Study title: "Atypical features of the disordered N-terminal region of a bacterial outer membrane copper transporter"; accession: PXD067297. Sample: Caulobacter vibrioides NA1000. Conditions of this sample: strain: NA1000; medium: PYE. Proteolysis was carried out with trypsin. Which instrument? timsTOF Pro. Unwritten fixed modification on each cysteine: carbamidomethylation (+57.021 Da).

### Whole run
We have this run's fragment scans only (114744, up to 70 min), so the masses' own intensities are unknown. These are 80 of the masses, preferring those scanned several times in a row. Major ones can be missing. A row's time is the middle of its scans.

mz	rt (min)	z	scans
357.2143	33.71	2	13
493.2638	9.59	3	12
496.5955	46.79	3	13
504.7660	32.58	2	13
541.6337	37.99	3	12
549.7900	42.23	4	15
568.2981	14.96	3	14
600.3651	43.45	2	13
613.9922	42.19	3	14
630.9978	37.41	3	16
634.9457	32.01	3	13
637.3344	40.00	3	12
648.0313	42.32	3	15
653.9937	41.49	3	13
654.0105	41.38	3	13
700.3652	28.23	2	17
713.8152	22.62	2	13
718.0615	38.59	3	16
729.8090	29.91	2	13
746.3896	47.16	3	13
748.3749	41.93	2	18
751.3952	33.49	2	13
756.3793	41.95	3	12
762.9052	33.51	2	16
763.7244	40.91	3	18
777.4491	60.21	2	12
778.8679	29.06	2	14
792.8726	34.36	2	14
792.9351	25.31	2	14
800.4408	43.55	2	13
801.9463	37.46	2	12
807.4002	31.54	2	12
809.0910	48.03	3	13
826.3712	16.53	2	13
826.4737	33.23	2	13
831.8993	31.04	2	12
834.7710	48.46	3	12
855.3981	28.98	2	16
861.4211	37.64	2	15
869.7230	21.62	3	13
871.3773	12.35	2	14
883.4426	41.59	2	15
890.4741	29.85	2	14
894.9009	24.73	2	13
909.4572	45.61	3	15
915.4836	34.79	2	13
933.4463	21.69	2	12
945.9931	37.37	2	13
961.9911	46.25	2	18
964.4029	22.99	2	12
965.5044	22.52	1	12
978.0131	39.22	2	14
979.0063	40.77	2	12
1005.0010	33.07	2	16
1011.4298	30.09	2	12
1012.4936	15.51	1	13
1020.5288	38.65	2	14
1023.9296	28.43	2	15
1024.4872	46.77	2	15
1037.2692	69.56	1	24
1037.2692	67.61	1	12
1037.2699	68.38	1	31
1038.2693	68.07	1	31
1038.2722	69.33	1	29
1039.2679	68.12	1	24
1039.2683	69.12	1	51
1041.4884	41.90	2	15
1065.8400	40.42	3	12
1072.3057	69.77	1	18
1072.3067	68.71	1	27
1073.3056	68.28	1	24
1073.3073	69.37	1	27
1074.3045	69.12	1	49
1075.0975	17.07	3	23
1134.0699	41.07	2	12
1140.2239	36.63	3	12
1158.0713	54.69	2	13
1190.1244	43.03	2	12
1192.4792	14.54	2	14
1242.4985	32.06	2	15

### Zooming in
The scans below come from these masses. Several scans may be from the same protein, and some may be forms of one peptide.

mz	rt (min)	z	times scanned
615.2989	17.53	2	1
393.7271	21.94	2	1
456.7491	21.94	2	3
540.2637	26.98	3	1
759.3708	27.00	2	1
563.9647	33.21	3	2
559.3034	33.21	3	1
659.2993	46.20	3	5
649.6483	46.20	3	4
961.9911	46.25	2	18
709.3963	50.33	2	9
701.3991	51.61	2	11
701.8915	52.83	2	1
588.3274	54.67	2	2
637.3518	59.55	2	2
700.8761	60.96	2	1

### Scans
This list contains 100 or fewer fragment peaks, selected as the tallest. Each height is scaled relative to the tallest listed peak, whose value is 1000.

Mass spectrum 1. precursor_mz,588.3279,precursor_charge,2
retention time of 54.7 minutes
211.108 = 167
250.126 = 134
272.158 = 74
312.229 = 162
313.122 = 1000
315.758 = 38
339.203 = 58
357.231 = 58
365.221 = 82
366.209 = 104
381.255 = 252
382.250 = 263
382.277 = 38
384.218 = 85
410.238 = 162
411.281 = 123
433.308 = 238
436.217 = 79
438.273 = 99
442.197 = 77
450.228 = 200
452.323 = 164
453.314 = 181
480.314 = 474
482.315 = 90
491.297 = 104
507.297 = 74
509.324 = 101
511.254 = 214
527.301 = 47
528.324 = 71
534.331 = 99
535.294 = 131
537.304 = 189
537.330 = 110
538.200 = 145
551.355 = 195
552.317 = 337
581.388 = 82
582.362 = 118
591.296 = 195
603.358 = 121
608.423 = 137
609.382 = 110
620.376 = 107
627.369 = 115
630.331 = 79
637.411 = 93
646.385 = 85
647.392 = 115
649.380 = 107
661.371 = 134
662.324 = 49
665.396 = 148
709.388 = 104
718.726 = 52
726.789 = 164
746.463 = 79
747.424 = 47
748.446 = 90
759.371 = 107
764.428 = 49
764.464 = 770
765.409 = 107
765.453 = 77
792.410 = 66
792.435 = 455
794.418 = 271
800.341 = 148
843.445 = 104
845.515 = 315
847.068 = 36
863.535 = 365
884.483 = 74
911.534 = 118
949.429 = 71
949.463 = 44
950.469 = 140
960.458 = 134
Peak labels: 313.122 y2 +FM(ox) | 511.254 y4 +VV | 792.435 y7 +PAL | 384.218 b4 | 552.317 b6 +PA | 665.396 b7 +L | 764.464 b8 +V | 863.535 b9 +V | 211.108 b2-NH3 | 366.209 b4-H2O | 535.294 b6-NH3 | 647.392 b7-H2O | 746.463 b8-H2O | 845.515 b9-H2O | 312.229 internal LVV | 480.314 internal PALVV
Candidates, best first: {"QVGVPALVVFM(ox)": "99%"}
Source protein: Elongation factor Tu (tufA, Q99QM0)

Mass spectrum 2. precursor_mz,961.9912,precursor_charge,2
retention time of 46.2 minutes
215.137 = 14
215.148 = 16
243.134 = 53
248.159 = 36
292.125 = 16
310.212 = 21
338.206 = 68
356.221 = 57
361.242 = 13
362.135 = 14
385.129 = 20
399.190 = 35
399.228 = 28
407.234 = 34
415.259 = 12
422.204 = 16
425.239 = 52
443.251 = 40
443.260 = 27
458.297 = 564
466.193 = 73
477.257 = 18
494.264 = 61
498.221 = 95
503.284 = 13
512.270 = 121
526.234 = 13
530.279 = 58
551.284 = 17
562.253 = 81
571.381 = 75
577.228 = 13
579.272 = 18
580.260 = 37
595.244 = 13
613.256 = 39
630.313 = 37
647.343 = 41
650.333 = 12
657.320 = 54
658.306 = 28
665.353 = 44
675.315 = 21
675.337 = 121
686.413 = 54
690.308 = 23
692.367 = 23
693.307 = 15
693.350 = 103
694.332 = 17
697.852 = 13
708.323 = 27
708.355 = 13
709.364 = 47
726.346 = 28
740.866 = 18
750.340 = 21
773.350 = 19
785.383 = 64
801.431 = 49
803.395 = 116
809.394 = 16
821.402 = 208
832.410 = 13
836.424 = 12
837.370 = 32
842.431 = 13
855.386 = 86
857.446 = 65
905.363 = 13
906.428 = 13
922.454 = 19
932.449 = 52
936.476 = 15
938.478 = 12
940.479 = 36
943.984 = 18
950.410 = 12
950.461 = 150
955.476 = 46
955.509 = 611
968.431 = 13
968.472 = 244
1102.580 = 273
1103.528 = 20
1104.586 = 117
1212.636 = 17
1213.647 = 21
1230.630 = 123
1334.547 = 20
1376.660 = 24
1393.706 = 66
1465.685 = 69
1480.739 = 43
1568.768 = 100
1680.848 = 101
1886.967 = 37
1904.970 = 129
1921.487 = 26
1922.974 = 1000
Peak labels: 248.159 y2 +TK | 361.242 y3 +I | 458.297 y4 +P | 571.381 y5 +I | 686.413 y6 +D | 801.431 y7 +D | 955.509 y9 +PG | 1102.580 y10 +F | 1230.630 y11 +Q | 1393.706 y12 +Y | 1480.739 y13 +S | 740.866 y13²⁺ | 1680.848 y15 +LS | 243.134 b2 +EL | 356.221 b3 +L | 443.251 b4 +S | 530.279 b5 +S | 693.350 b6 +Y | 821.402 b7 +Q | 968.472 b8 +F | 1465.685 b13 | 938.478 y9-NH3 | 1212.636 y11-H2O | 1376.660 y12-NH3 | 832.410 y15-NH3²⁺ | 338.206 b3-H2O | 425.239 b4-H2O | 512.270 b5-H2O | 675.337 b6-H2O | 803.395 b7-H2O | 950.461 b8-H2O | 215.137 a2 | 665.353 a6 | 940.479 a8 | 1922.974 precursor | 466.193 internal SSYQ | 498.221 internal PGDDI | 1213.647 y11-H2O 13C
Candidates, best first: {"ELLSSYQFPGDDIPITK": "99%"}
Source protein: Elongation factor Tu (tufA, Q99QM0)

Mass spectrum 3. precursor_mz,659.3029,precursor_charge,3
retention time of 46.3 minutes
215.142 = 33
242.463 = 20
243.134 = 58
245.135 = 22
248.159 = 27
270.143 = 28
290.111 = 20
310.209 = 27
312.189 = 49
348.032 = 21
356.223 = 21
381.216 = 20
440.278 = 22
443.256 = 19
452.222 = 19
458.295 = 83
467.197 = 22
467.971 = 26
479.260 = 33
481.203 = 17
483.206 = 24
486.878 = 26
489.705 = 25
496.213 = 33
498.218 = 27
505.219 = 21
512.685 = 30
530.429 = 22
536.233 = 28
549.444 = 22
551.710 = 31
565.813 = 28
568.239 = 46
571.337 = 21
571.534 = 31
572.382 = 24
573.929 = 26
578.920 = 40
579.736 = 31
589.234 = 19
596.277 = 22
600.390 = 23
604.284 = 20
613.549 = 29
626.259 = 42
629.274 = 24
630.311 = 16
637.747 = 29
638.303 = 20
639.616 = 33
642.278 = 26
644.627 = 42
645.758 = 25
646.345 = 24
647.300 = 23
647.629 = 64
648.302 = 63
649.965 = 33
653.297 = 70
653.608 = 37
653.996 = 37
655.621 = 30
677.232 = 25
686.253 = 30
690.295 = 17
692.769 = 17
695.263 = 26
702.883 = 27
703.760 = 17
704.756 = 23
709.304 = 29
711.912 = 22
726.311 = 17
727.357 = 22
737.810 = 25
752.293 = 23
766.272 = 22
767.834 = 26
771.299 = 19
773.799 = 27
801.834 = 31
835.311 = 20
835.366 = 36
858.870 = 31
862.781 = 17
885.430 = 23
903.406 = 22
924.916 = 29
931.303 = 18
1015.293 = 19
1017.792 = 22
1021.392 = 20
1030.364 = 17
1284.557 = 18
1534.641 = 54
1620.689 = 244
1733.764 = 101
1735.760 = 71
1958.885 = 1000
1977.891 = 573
Peak labels: nothing assigned
Candidates, best first: not identified

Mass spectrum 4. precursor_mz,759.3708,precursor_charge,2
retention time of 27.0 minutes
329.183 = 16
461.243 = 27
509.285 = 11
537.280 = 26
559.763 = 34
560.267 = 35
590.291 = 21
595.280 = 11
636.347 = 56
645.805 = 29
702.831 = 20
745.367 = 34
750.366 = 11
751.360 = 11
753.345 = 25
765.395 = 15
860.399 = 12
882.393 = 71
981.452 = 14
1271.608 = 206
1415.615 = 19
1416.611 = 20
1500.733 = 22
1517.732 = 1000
Peak labels: 461.243 y4 | 590.291 y5 +E | 753.345 y6 +Y | 882.393 y7 +E | 981.452 y8 +V | 559.763 y9²⁺ +H | 595.280 y10²⁺ +A | 645.805 y11²⁺ +T | 702.831 y12²⁺ +N | 329.183 b3 +INT | 537.280 b5 +AH | 636.347 b6 +V | 765.395 b7 +E | 509.285 a5 | 750.366 precursor-H2O²⁺ | 1517.732 precursor | 560.267 y9²⁺ 13C
Candidates, best first: {"INTAHVEYETANR": "99%"}
Source protein: Elongation factor Tu (tufA, Q99QM0)

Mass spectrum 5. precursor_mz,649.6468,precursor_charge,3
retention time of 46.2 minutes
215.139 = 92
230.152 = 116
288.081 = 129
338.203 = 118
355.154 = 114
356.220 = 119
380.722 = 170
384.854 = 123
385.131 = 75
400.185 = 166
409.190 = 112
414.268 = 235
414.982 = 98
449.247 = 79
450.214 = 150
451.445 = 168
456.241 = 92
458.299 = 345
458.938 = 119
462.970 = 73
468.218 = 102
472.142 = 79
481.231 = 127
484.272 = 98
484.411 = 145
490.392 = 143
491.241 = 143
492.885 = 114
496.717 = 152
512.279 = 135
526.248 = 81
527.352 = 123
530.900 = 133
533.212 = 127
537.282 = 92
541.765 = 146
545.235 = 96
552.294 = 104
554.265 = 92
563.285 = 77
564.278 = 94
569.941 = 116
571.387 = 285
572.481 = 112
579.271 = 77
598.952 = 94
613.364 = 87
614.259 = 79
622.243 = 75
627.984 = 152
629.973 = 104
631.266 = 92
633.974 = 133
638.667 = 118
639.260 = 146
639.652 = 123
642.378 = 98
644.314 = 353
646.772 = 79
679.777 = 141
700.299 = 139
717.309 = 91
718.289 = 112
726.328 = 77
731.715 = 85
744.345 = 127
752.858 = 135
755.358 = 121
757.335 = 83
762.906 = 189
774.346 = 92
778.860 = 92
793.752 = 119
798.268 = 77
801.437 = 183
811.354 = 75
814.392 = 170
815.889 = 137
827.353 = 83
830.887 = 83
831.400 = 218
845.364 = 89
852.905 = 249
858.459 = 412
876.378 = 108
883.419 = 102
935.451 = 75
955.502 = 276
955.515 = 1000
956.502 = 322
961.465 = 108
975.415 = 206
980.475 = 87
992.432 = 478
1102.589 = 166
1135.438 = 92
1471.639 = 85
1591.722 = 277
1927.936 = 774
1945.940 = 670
Peak labels: nothing assigned
Candidates, best first: unassigned

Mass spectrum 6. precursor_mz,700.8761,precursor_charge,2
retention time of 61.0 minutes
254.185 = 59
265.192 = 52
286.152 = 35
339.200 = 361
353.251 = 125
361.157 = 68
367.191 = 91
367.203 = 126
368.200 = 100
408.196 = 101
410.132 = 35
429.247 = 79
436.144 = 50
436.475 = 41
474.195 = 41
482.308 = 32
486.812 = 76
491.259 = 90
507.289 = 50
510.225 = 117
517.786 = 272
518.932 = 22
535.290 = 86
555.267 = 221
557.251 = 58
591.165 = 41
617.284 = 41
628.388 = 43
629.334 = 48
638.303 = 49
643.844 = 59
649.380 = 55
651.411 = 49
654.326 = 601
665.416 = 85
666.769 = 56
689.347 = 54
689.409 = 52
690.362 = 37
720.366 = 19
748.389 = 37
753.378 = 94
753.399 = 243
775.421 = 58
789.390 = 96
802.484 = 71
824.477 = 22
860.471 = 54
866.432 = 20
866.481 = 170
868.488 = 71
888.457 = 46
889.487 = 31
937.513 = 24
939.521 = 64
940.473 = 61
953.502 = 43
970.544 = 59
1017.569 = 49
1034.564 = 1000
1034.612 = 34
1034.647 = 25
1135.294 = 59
Peak labels: 408.196 y3 +M(ox)NK | 555.267 y4 +F | 654.326 y5 +V | 753.399 y6 +V | 866.481 y7 +L | 937.513 y8 +A | 1034.564 y9 +P | 517.786 y9²⁺ | 367.203 b4 | 535.290 b6 +PA | 491.259 y4-CH4SO | 802.484 y7-CH4SO
Candidates, best first: {"(pyro)-QVGVPALVVFM(ox)NK": "90%"}
Source protein: Elongation factor Tu (tufA, Q99QM0)

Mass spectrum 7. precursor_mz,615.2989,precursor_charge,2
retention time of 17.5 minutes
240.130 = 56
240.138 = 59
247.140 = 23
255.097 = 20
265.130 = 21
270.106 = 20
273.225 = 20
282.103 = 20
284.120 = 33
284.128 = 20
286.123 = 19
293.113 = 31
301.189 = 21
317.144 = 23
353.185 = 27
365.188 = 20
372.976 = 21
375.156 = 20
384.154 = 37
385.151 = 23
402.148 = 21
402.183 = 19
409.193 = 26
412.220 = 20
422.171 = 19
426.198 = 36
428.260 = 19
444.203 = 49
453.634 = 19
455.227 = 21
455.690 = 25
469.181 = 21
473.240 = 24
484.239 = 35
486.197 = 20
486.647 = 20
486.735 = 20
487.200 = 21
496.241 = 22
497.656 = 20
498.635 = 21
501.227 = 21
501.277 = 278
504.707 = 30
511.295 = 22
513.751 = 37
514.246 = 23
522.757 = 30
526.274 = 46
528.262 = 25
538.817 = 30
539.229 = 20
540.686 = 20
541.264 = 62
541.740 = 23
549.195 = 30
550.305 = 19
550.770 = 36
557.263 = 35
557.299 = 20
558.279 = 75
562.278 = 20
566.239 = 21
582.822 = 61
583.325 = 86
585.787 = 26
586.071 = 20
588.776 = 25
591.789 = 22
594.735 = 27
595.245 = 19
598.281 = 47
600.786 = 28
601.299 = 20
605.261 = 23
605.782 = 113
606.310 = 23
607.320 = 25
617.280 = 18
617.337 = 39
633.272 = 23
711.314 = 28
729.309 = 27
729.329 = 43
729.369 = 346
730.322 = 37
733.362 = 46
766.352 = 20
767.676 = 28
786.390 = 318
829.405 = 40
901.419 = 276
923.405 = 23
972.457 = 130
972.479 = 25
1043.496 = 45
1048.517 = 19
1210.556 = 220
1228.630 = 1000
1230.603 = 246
Peak labels: 501.277 y4 | 729.369 y6 +PM | 365.188 y6²⁺ | 786.390 y7 +G | 901.419 y8 +D | 972.457 y9 +A | 486.735 y9²⁺ | 1043.496 y10 +A | 444.203 b5 | 501.227 b6 +G | 598.281 b7 +P | 729.329 b8 +M | 240.138 b3-H2O | 426.198 b5-H2O | 711.314 b8-H2O | 270.106 internal DGP | 286.123 internal GPM
Candidates, best first: {"VSAADGPMPQTR": "99%"}
Source protein: Elongation factor Tu (tufA, Q99QM0)

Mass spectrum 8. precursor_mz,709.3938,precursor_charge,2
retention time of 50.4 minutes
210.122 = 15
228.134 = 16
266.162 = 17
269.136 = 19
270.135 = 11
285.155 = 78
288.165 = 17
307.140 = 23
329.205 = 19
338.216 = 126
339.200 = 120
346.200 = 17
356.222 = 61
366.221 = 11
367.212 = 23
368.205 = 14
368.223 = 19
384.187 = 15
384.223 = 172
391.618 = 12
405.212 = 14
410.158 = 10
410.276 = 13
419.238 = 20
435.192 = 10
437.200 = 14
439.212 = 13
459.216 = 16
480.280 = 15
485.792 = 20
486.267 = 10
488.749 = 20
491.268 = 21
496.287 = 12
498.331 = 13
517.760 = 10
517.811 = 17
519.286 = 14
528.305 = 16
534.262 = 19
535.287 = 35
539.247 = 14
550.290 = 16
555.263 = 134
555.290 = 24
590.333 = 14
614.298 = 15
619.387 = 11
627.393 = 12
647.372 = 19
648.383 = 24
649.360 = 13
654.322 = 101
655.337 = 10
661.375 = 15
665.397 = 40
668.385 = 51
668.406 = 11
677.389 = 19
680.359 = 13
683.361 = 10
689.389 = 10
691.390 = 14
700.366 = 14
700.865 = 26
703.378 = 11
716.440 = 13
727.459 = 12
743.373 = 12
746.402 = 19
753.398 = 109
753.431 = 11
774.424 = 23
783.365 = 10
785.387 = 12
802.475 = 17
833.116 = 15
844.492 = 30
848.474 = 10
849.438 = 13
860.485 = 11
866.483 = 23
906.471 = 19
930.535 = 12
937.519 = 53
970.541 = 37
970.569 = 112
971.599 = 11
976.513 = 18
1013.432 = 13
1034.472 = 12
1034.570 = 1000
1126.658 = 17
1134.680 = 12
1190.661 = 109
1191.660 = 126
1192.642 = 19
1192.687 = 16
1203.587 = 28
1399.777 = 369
Compared with scan 6, the neutral mass is about 17.04 Da heavier. Shared peaks include scan 6's y4, y5, y6, y7, y8 and y9.
Peak labels: 555.263 y4 | 654.322 y5 +V | 753.398 y6 +V | 866.483 y7 +L | 937.519 y8 +A | 1034.570 y9 +P | 1190.661 y11 +GV | 228.134 b2 +QV | 285.155 b3 +G | 384.223 b4 +V | 665.397 b7 +PAL | 590.333 y5-CH4SO | 970.569 y9-CH4SO | 1126.658 y11-CH4SO | 210.122 b2-H2O | 535.287 b6-NH3 | 1191.660 y11 13C
Candidates, best first: {"QVGVPALVVFM(ox)NK": "99%"}
Source protein: Elongation factor Tu (tufA, Q99QM0)

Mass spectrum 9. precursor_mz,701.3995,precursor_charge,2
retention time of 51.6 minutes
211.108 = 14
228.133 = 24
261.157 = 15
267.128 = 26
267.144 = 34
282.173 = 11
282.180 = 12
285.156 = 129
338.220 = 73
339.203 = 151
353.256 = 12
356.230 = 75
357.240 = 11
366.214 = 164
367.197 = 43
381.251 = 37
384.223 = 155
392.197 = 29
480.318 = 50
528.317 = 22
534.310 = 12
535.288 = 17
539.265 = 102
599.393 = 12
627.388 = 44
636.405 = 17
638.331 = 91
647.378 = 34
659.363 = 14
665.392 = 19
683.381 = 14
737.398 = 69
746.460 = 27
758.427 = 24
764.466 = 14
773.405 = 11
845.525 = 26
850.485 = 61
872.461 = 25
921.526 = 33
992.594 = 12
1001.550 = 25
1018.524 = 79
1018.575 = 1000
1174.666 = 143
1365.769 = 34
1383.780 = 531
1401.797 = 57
Relative to scan 8, this peptide measures about 15.99 Da lighter. Recurring here: scan 8's b2, b3, b4 and b7. Moved by the same mass: that scan's y4 to 539.265, y5 to 638.331, y6 to 737.398, y7 to 850.485, y8 to 921.526.
Peak labels: 261.157 y2 +NK | 392.197 y3 +M | 539.265 y4 +F | 638.331 y5 +V | 737.398 y6 +V | 850.485 y7 +L | 921.526 y8 +A | 1018.575 y9 +P | 1174.666 y11 +GV | 228.133 b2 +QV | 285.156 b3 +G | 384.223 b4 +V | 665.392 b7 +PAL | 764.466 b8 +V | 1001.550 y9-NH3 | 211.108 b2-NH3 | 267.144 b3-H2O | 366.214 b4-H2O | 367.197 b4-NH3 | 534.310 b6-H2O | 535.288 b6-NH3 | 746.460 b8-H2O | 845.525 b9-H2O | 992.594 b10-H2O | 356.230 a4 | 1401.797 precursor | 282.180 internal PAL | 381.251 internal VPAL | 480.318 internal PALVV | 627.388 internal PALVVF
Candidates, best first: {"QVGVPALVVFMNK": "99%"}
Source protein: Elongation factor Tu (tufA, Q99QM0)

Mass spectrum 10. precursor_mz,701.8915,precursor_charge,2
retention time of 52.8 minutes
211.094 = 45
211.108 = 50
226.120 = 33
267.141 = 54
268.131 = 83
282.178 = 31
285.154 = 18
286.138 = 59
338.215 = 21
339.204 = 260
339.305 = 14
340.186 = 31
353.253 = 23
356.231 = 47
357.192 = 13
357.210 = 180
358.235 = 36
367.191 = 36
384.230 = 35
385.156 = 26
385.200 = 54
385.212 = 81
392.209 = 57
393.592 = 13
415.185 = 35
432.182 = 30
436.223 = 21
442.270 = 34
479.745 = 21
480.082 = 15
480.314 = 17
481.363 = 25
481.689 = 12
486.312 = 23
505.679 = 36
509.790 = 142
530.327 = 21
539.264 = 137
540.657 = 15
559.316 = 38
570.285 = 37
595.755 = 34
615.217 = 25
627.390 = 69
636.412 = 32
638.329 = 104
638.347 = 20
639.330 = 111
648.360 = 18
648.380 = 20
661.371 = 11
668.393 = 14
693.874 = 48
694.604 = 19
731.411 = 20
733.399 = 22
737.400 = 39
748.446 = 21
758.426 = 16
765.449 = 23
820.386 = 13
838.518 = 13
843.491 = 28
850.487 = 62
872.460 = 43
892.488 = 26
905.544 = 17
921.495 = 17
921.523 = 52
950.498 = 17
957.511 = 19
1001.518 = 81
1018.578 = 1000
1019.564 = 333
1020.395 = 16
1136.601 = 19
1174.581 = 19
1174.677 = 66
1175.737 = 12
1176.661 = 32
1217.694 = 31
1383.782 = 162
Compared with scan 9, this peptide measures about 0.98 Da heavier. The peaks in common include that scan's y4, y5, y6, y7, y8, y9 and y11. Shifted by that mass: scan 9's b3 to 286.138, b4 to 385.212, b8 to 765.449.
Peak labels: 539.264 y4 | 638.329 y5 +V | 737.400 y6 +V | 850.487 y7 +L | 921.523 y8 +A | 1018.578 y9 +P | 509.790 y9²⁺ | 559.316 y10²⁺ +V | 1174.677 y11 +G | 286.138 b3 +Q(deam)VG | 385.212 b4 +V | 765.449 b8 | 211.108 b2-H2O | 268.131 b3-H2O | 367.191 b4-H2O | 648.380 b7-H2O | 357.210 a4 | 480.314 internal PALVV | 627.390 internal PALVVF
Candidates, best first: {"Q(deam)VGVPALVVFMNK": "99%"}
Source protein: Elongation factor Tu (tufA, Q99QM0)

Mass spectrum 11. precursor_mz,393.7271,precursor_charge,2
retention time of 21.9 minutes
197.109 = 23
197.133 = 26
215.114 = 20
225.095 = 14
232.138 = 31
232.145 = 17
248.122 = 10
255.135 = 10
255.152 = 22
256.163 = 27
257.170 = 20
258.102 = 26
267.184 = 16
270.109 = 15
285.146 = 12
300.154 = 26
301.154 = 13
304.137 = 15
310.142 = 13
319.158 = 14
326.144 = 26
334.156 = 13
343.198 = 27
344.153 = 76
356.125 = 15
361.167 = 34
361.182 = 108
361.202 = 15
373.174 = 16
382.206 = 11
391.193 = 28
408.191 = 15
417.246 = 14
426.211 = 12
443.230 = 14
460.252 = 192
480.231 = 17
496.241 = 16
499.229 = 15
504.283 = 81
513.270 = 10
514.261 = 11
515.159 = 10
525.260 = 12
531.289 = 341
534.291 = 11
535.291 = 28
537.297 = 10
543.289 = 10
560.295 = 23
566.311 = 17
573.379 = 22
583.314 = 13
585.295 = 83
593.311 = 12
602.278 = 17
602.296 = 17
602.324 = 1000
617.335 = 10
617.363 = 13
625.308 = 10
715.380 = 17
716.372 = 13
Peak labels: 232.138 y2 +GR | 361.182 y3 +E | 460.252 y4 +V | 531.289 y5 +A | 602.324 y6 +A | 256.163 b3 +ALA | 215.114 y2-NH3 | 344.153 y3-NH3 | 443.230 y4-NH3 | 513.270 y5-H2O | 514.261 y5-NH3 | 585.295 y6-NH3 | 537.297 b6-H2O | 300.154 internal AVE
Candidates, best first: {"ALAAVEGR": "99%"}
Source protein: Elongation factor Tu (tufA, Q99QM0)

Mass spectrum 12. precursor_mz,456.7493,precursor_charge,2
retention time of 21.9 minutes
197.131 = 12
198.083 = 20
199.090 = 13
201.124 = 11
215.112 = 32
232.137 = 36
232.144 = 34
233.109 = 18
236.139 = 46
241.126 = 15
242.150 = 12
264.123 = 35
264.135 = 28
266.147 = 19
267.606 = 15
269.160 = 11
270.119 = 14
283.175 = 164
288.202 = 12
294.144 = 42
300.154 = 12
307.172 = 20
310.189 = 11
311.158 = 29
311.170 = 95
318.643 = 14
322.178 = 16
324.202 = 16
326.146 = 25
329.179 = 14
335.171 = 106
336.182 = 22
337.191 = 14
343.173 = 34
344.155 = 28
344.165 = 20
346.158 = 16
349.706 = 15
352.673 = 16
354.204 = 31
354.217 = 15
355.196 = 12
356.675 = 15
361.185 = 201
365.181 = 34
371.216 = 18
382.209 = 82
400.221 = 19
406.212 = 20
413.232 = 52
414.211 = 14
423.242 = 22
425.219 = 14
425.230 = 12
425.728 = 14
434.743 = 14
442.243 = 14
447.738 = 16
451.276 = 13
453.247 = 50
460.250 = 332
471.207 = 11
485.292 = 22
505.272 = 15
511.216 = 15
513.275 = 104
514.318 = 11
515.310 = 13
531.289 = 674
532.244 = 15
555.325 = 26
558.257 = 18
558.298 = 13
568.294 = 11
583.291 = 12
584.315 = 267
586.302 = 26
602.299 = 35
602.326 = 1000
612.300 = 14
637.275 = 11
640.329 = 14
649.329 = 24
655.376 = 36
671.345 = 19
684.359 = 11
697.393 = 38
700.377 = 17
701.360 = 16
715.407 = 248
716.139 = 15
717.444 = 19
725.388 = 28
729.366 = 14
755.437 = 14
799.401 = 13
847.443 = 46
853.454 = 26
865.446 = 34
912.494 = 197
Relative to scan 11, the neutral mass is about 126.04 Da heavier. Recurring here: scan 11's y2, y3, y4, y5 and y6. Moved by the same mass: that scan's b3 to 382.209 (b5 here).
Peak labels: 232.137 y2 +GR | 361.185 y3 +E | 460.250 y4 +V | 531.289 y5 +A | 266.147 y5²⁺ | 602.326 y6 +A | 715.407 y7 +L | 311.170 b4 | 382.209 b5 +A | 453.247 b6 +A | 215.112 y2-NH3 | 343.173 y3-H2O | 344.155 y3-NH3 | 442.243 y4-H2O | 513.275 y5-H2O | 584.315 y6-H2O | 697.393 y7-H2O | 283.175 a4 | 447.738 precursor-H2O²⁺ | 912.494 precursor | 242.150 internal AAV | 300.154 internal AVE
Candidates, best first: {"GS(-h2o)ALAAVEGR": "85%"}
Source protein: Elongation factor Tu (tufA, Q99QM0)

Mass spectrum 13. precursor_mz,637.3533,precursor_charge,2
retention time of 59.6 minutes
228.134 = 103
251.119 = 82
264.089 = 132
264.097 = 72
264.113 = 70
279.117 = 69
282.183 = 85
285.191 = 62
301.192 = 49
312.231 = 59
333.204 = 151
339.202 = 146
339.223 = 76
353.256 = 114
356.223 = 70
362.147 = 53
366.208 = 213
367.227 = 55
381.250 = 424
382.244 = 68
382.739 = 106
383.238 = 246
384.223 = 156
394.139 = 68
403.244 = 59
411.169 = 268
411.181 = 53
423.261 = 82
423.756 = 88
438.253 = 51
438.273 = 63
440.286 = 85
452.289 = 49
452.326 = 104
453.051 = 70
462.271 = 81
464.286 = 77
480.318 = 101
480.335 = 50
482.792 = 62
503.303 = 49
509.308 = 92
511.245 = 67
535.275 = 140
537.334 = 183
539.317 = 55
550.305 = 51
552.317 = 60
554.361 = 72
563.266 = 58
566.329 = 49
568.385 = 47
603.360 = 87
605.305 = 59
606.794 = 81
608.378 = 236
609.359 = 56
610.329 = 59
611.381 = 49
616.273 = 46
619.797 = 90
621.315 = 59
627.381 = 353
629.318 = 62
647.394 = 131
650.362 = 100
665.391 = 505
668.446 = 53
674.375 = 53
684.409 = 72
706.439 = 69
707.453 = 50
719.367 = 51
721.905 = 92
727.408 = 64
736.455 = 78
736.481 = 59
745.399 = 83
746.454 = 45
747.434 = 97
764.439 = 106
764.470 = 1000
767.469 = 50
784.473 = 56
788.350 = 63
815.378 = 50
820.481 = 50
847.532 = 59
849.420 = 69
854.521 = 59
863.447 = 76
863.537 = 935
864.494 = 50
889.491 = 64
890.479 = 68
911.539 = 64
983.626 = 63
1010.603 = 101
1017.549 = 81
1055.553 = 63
Relative to scan 9, this peptide measures about 128.09 Da lighter. Shared peaks include that scan's b2, b4, b7 and b8. Moved by the same mass: that scan's y3 to 264.097 (y2 here), y4 to 411.169 (y3 here), y9 to 890.479 (y8 here).
Peak labels: 264.097 y2 +MN | 411.169 y3 +F | 890.479 y8 | 228.134 b2 +QV | 384.223 b4 +GV | 552.317 b6 +PA | 665.391 b7 +L | 764.470 b8 +V | 863.537 b9 +V | 1010.603 b10 +F | 394.139 y3-NH3 | 366.208 b4-H2O | 647.394 b7-H2O | 746.454 b8-H2O | 747.434 b8-NH3 | 282.183 internal PAL | 381.250 internal VPAL | 480.318 internal PALVV | 627.381 internal PALVVF
Candidates, best first: {"QVGVPALVVFMN": "99%"}
Source protein: Elongation factor Tu (tufA, Q99QM0)

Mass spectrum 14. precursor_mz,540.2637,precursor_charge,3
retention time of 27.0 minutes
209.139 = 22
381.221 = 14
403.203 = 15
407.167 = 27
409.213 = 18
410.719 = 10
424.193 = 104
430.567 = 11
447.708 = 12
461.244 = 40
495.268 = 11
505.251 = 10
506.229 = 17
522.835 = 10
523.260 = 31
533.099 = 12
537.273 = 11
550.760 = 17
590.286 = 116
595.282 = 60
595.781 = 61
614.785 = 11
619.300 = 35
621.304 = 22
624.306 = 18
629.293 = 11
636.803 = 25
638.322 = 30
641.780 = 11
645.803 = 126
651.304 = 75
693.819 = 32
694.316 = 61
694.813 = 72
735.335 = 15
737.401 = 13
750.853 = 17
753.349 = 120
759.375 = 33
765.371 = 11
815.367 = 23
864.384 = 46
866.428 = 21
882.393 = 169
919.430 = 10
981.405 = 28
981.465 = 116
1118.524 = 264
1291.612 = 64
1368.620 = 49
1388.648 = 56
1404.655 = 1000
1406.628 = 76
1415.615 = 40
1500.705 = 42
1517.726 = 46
Against scan 4, the neutral mass is about 101.04 Da heavier. Recurring here: scan 4's y4, y5, y6, y7, y8, y10²⁺ and y11²⁺. Shifted by that mass: scan 4's b5 to 638.322 (b6 here), b7 to 866.428 (b8 here).
Peak labels: 461.244 y4 | 590.286 y5 +E | 753.349 y6 +Y | 882.393 y7 +E | 981.465 y8 +V | 1118.524 y9 +H | 595.282 y10²⁺ +A | 645.803 y11²⁺ +T | 1404.655 y12 +N | 1517.726 y13 +I | 759.375 y13²⁺ | 638.322 b6 | 866.428 b8 +VE | 735.335 y6-H2O | 864.384 y7-H2O | 550.760 y9-H2O²⁺ | 636.803 y11-H2O²⁺ | 693.819 y12-H2O²⁺ | 694.316 y12-NH3²⁺ | 1500.705 y13-NH3 | 750.853 y13-NH3²⁺ | 621.304 b6-NH3 | 424.193 internal NTAH | 595.781 y10²⁺ 13C | 694.813 y12-NH3²⁺ 13C
Candidates, best first: {"TINTAHVEYETANR": "99%"}
Source protein: Elongation factor Tu (tufA, Q99QM0)

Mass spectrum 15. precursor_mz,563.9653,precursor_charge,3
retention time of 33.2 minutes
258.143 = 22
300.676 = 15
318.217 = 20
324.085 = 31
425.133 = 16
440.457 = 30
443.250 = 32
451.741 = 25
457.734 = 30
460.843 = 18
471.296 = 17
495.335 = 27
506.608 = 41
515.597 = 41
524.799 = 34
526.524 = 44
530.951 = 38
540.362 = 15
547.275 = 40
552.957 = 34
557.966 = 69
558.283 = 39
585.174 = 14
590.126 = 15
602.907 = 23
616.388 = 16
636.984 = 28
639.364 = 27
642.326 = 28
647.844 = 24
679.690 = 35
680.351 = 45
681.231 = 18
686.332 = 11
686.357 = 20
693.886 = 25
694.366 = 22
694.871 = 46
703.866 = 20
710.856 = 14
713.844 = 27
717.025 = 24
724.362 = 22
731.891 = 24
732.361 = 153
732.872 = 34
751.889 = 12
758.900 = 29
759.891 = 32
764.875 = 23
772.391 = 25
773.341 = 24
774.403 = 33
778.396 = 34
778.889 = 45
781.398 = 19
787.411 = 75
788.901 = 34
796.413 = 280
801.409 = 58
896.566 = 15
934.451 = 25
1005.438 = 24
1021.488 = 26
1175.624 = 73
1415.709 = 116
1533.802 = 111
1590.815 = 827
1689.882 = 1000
Peak labels: 471.296 y4 | 896.566 y8 | 1533.802 y13 | 1590.815 y14 +G | 324.085 b3 +VGE(ca) | 681.231 b6 +EVE | 1415.709 b13 | 772.391 b14²⁺ +Q | 258.143 y2-NH3 | 758.900 y13-NH3²⁺ | 787.411 y14-NH3²⁺ | 557.966 precursor-H2O³⁺ | 558.283 precursor-NH3³⁺ | 1689.882 precursor
Candidates, best first: {"VGEEVEIVGIRPVQK plus a calcium ion in place of two protons (+37.947 Da), site not determined": "90%"}
Source protein: Elongation factor Tu (tufA, Q99QM0)

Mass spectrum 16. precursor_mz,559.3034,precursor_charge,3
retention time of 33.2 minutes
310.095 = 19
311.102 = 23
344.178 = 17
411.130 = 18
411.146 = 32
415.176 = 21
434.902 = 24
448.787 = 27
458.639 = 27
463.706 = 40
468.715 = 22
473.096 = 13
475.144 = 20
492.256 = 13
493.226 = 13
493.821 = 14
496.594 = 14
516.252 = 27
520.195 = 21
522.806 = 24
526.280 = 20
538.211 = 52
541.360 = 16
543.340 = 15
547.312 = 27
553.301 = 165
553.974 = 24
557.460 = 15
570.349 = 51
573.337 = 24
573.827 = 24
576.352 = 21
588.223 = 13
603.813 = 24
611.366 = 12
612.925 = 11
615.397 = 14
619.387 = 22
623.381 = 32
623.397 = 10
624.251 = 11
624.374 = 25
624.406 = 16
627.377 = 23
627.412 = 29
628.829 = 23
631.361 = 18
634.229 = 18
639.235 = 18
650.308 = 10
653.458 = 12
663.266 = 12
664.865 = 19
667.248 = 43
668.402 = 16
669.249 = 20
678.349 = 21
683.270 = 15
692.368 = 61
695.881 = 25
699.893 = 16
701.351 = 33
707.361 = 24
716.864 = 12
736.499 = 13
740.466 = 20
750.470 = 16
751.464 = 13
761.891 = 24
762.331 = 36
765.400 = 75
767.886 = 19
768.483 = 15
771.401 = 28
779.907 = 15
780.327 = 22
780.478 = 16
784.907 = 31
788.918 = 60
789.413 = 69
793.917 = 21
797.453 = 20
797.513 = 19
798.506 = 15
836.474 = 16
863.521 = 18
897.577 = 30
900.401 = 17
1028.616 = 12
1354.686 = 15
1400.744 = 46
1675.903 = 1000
Peak labels: 740.466 y6 | 797.513 y7 +G | 448.787 y8²⁺ +V | 619.387 y11²⁺ +VEI | 695.881 y12²⁺ +E(al) | 788.918 y14²⁺ +GE | 526.280 y14³⁺ | 538.211 b5 | 667.248 b6 +E | 780.327 b7 +I | 765.400 b14²⁺ | 780.478 y7-NH3 | 779.907 y14-H2O²⁺ | 520.195 b5-H2O | 762.331 b7-H2O | 692.368 b13-H2O²⁺ | 553.301 precursor-H2O³⁺ | 1675.903 precursor | 789.413 y14²⁺ 13C
Candidates, best first: {"VGEEVEIVGIRPVQK + an aluminium ion in place of three protons (+23.958 Da) (site open)": "90%"}
Source protein: Elongation factor Tu (tufA, Q99QM0)

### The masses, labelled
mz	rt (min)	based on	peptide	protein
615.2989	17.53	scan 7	VSAADGPMPQTR	tufA
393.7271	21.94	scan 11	ALAAVEGR	tufA
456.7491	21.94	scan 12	GS(-h2o)ALAAVEGR	tufA
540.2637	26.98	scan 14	TINTAHVEYETANR	tufA
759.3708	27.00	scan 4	INTAHVEYETANR	tufA
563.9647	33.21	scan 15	VGEEVEIVGIRPVQK, carrying a calcium ion in place of two protons (+37.947 Da) at an undetermined site	tufA
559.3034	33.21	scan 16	VGEEVEIVGIRPVQK + an aluminium ion in place of three protons (+23.958 Da) (site open)	tufA
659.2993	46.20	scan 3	not assigned	-
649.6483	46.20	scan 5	not assigned	-
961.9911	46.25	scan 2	ELLSSYQFPGDDIPITK	tufA
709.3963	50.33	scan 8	QVGVPALVVFM(ox)NK	tufA
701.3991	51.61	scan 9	QVGVPALVVFMNK	tufA
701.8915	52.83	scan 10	Q(deam)VGVPALVVFMNK	tufA
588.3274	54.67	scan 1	QVGVPALVVFM(ox)	tufA
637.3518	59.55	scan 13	QVGVPALVVFMN	tufA
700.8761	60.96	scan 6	(pyro)-QVGVPALVVFM(ox)NK	tufA

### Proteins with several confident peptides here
- Scans 1, 2, 4, 6, 7, 8, 9, 10, 11, 12, 13, 14, 15 and 16: 10 peptides of Elongation factor Tu (tufA, Q99QM0). These scans cover residues 62-75, 106-117, 125-137, 156-182 and 241-255 of its 396 residues.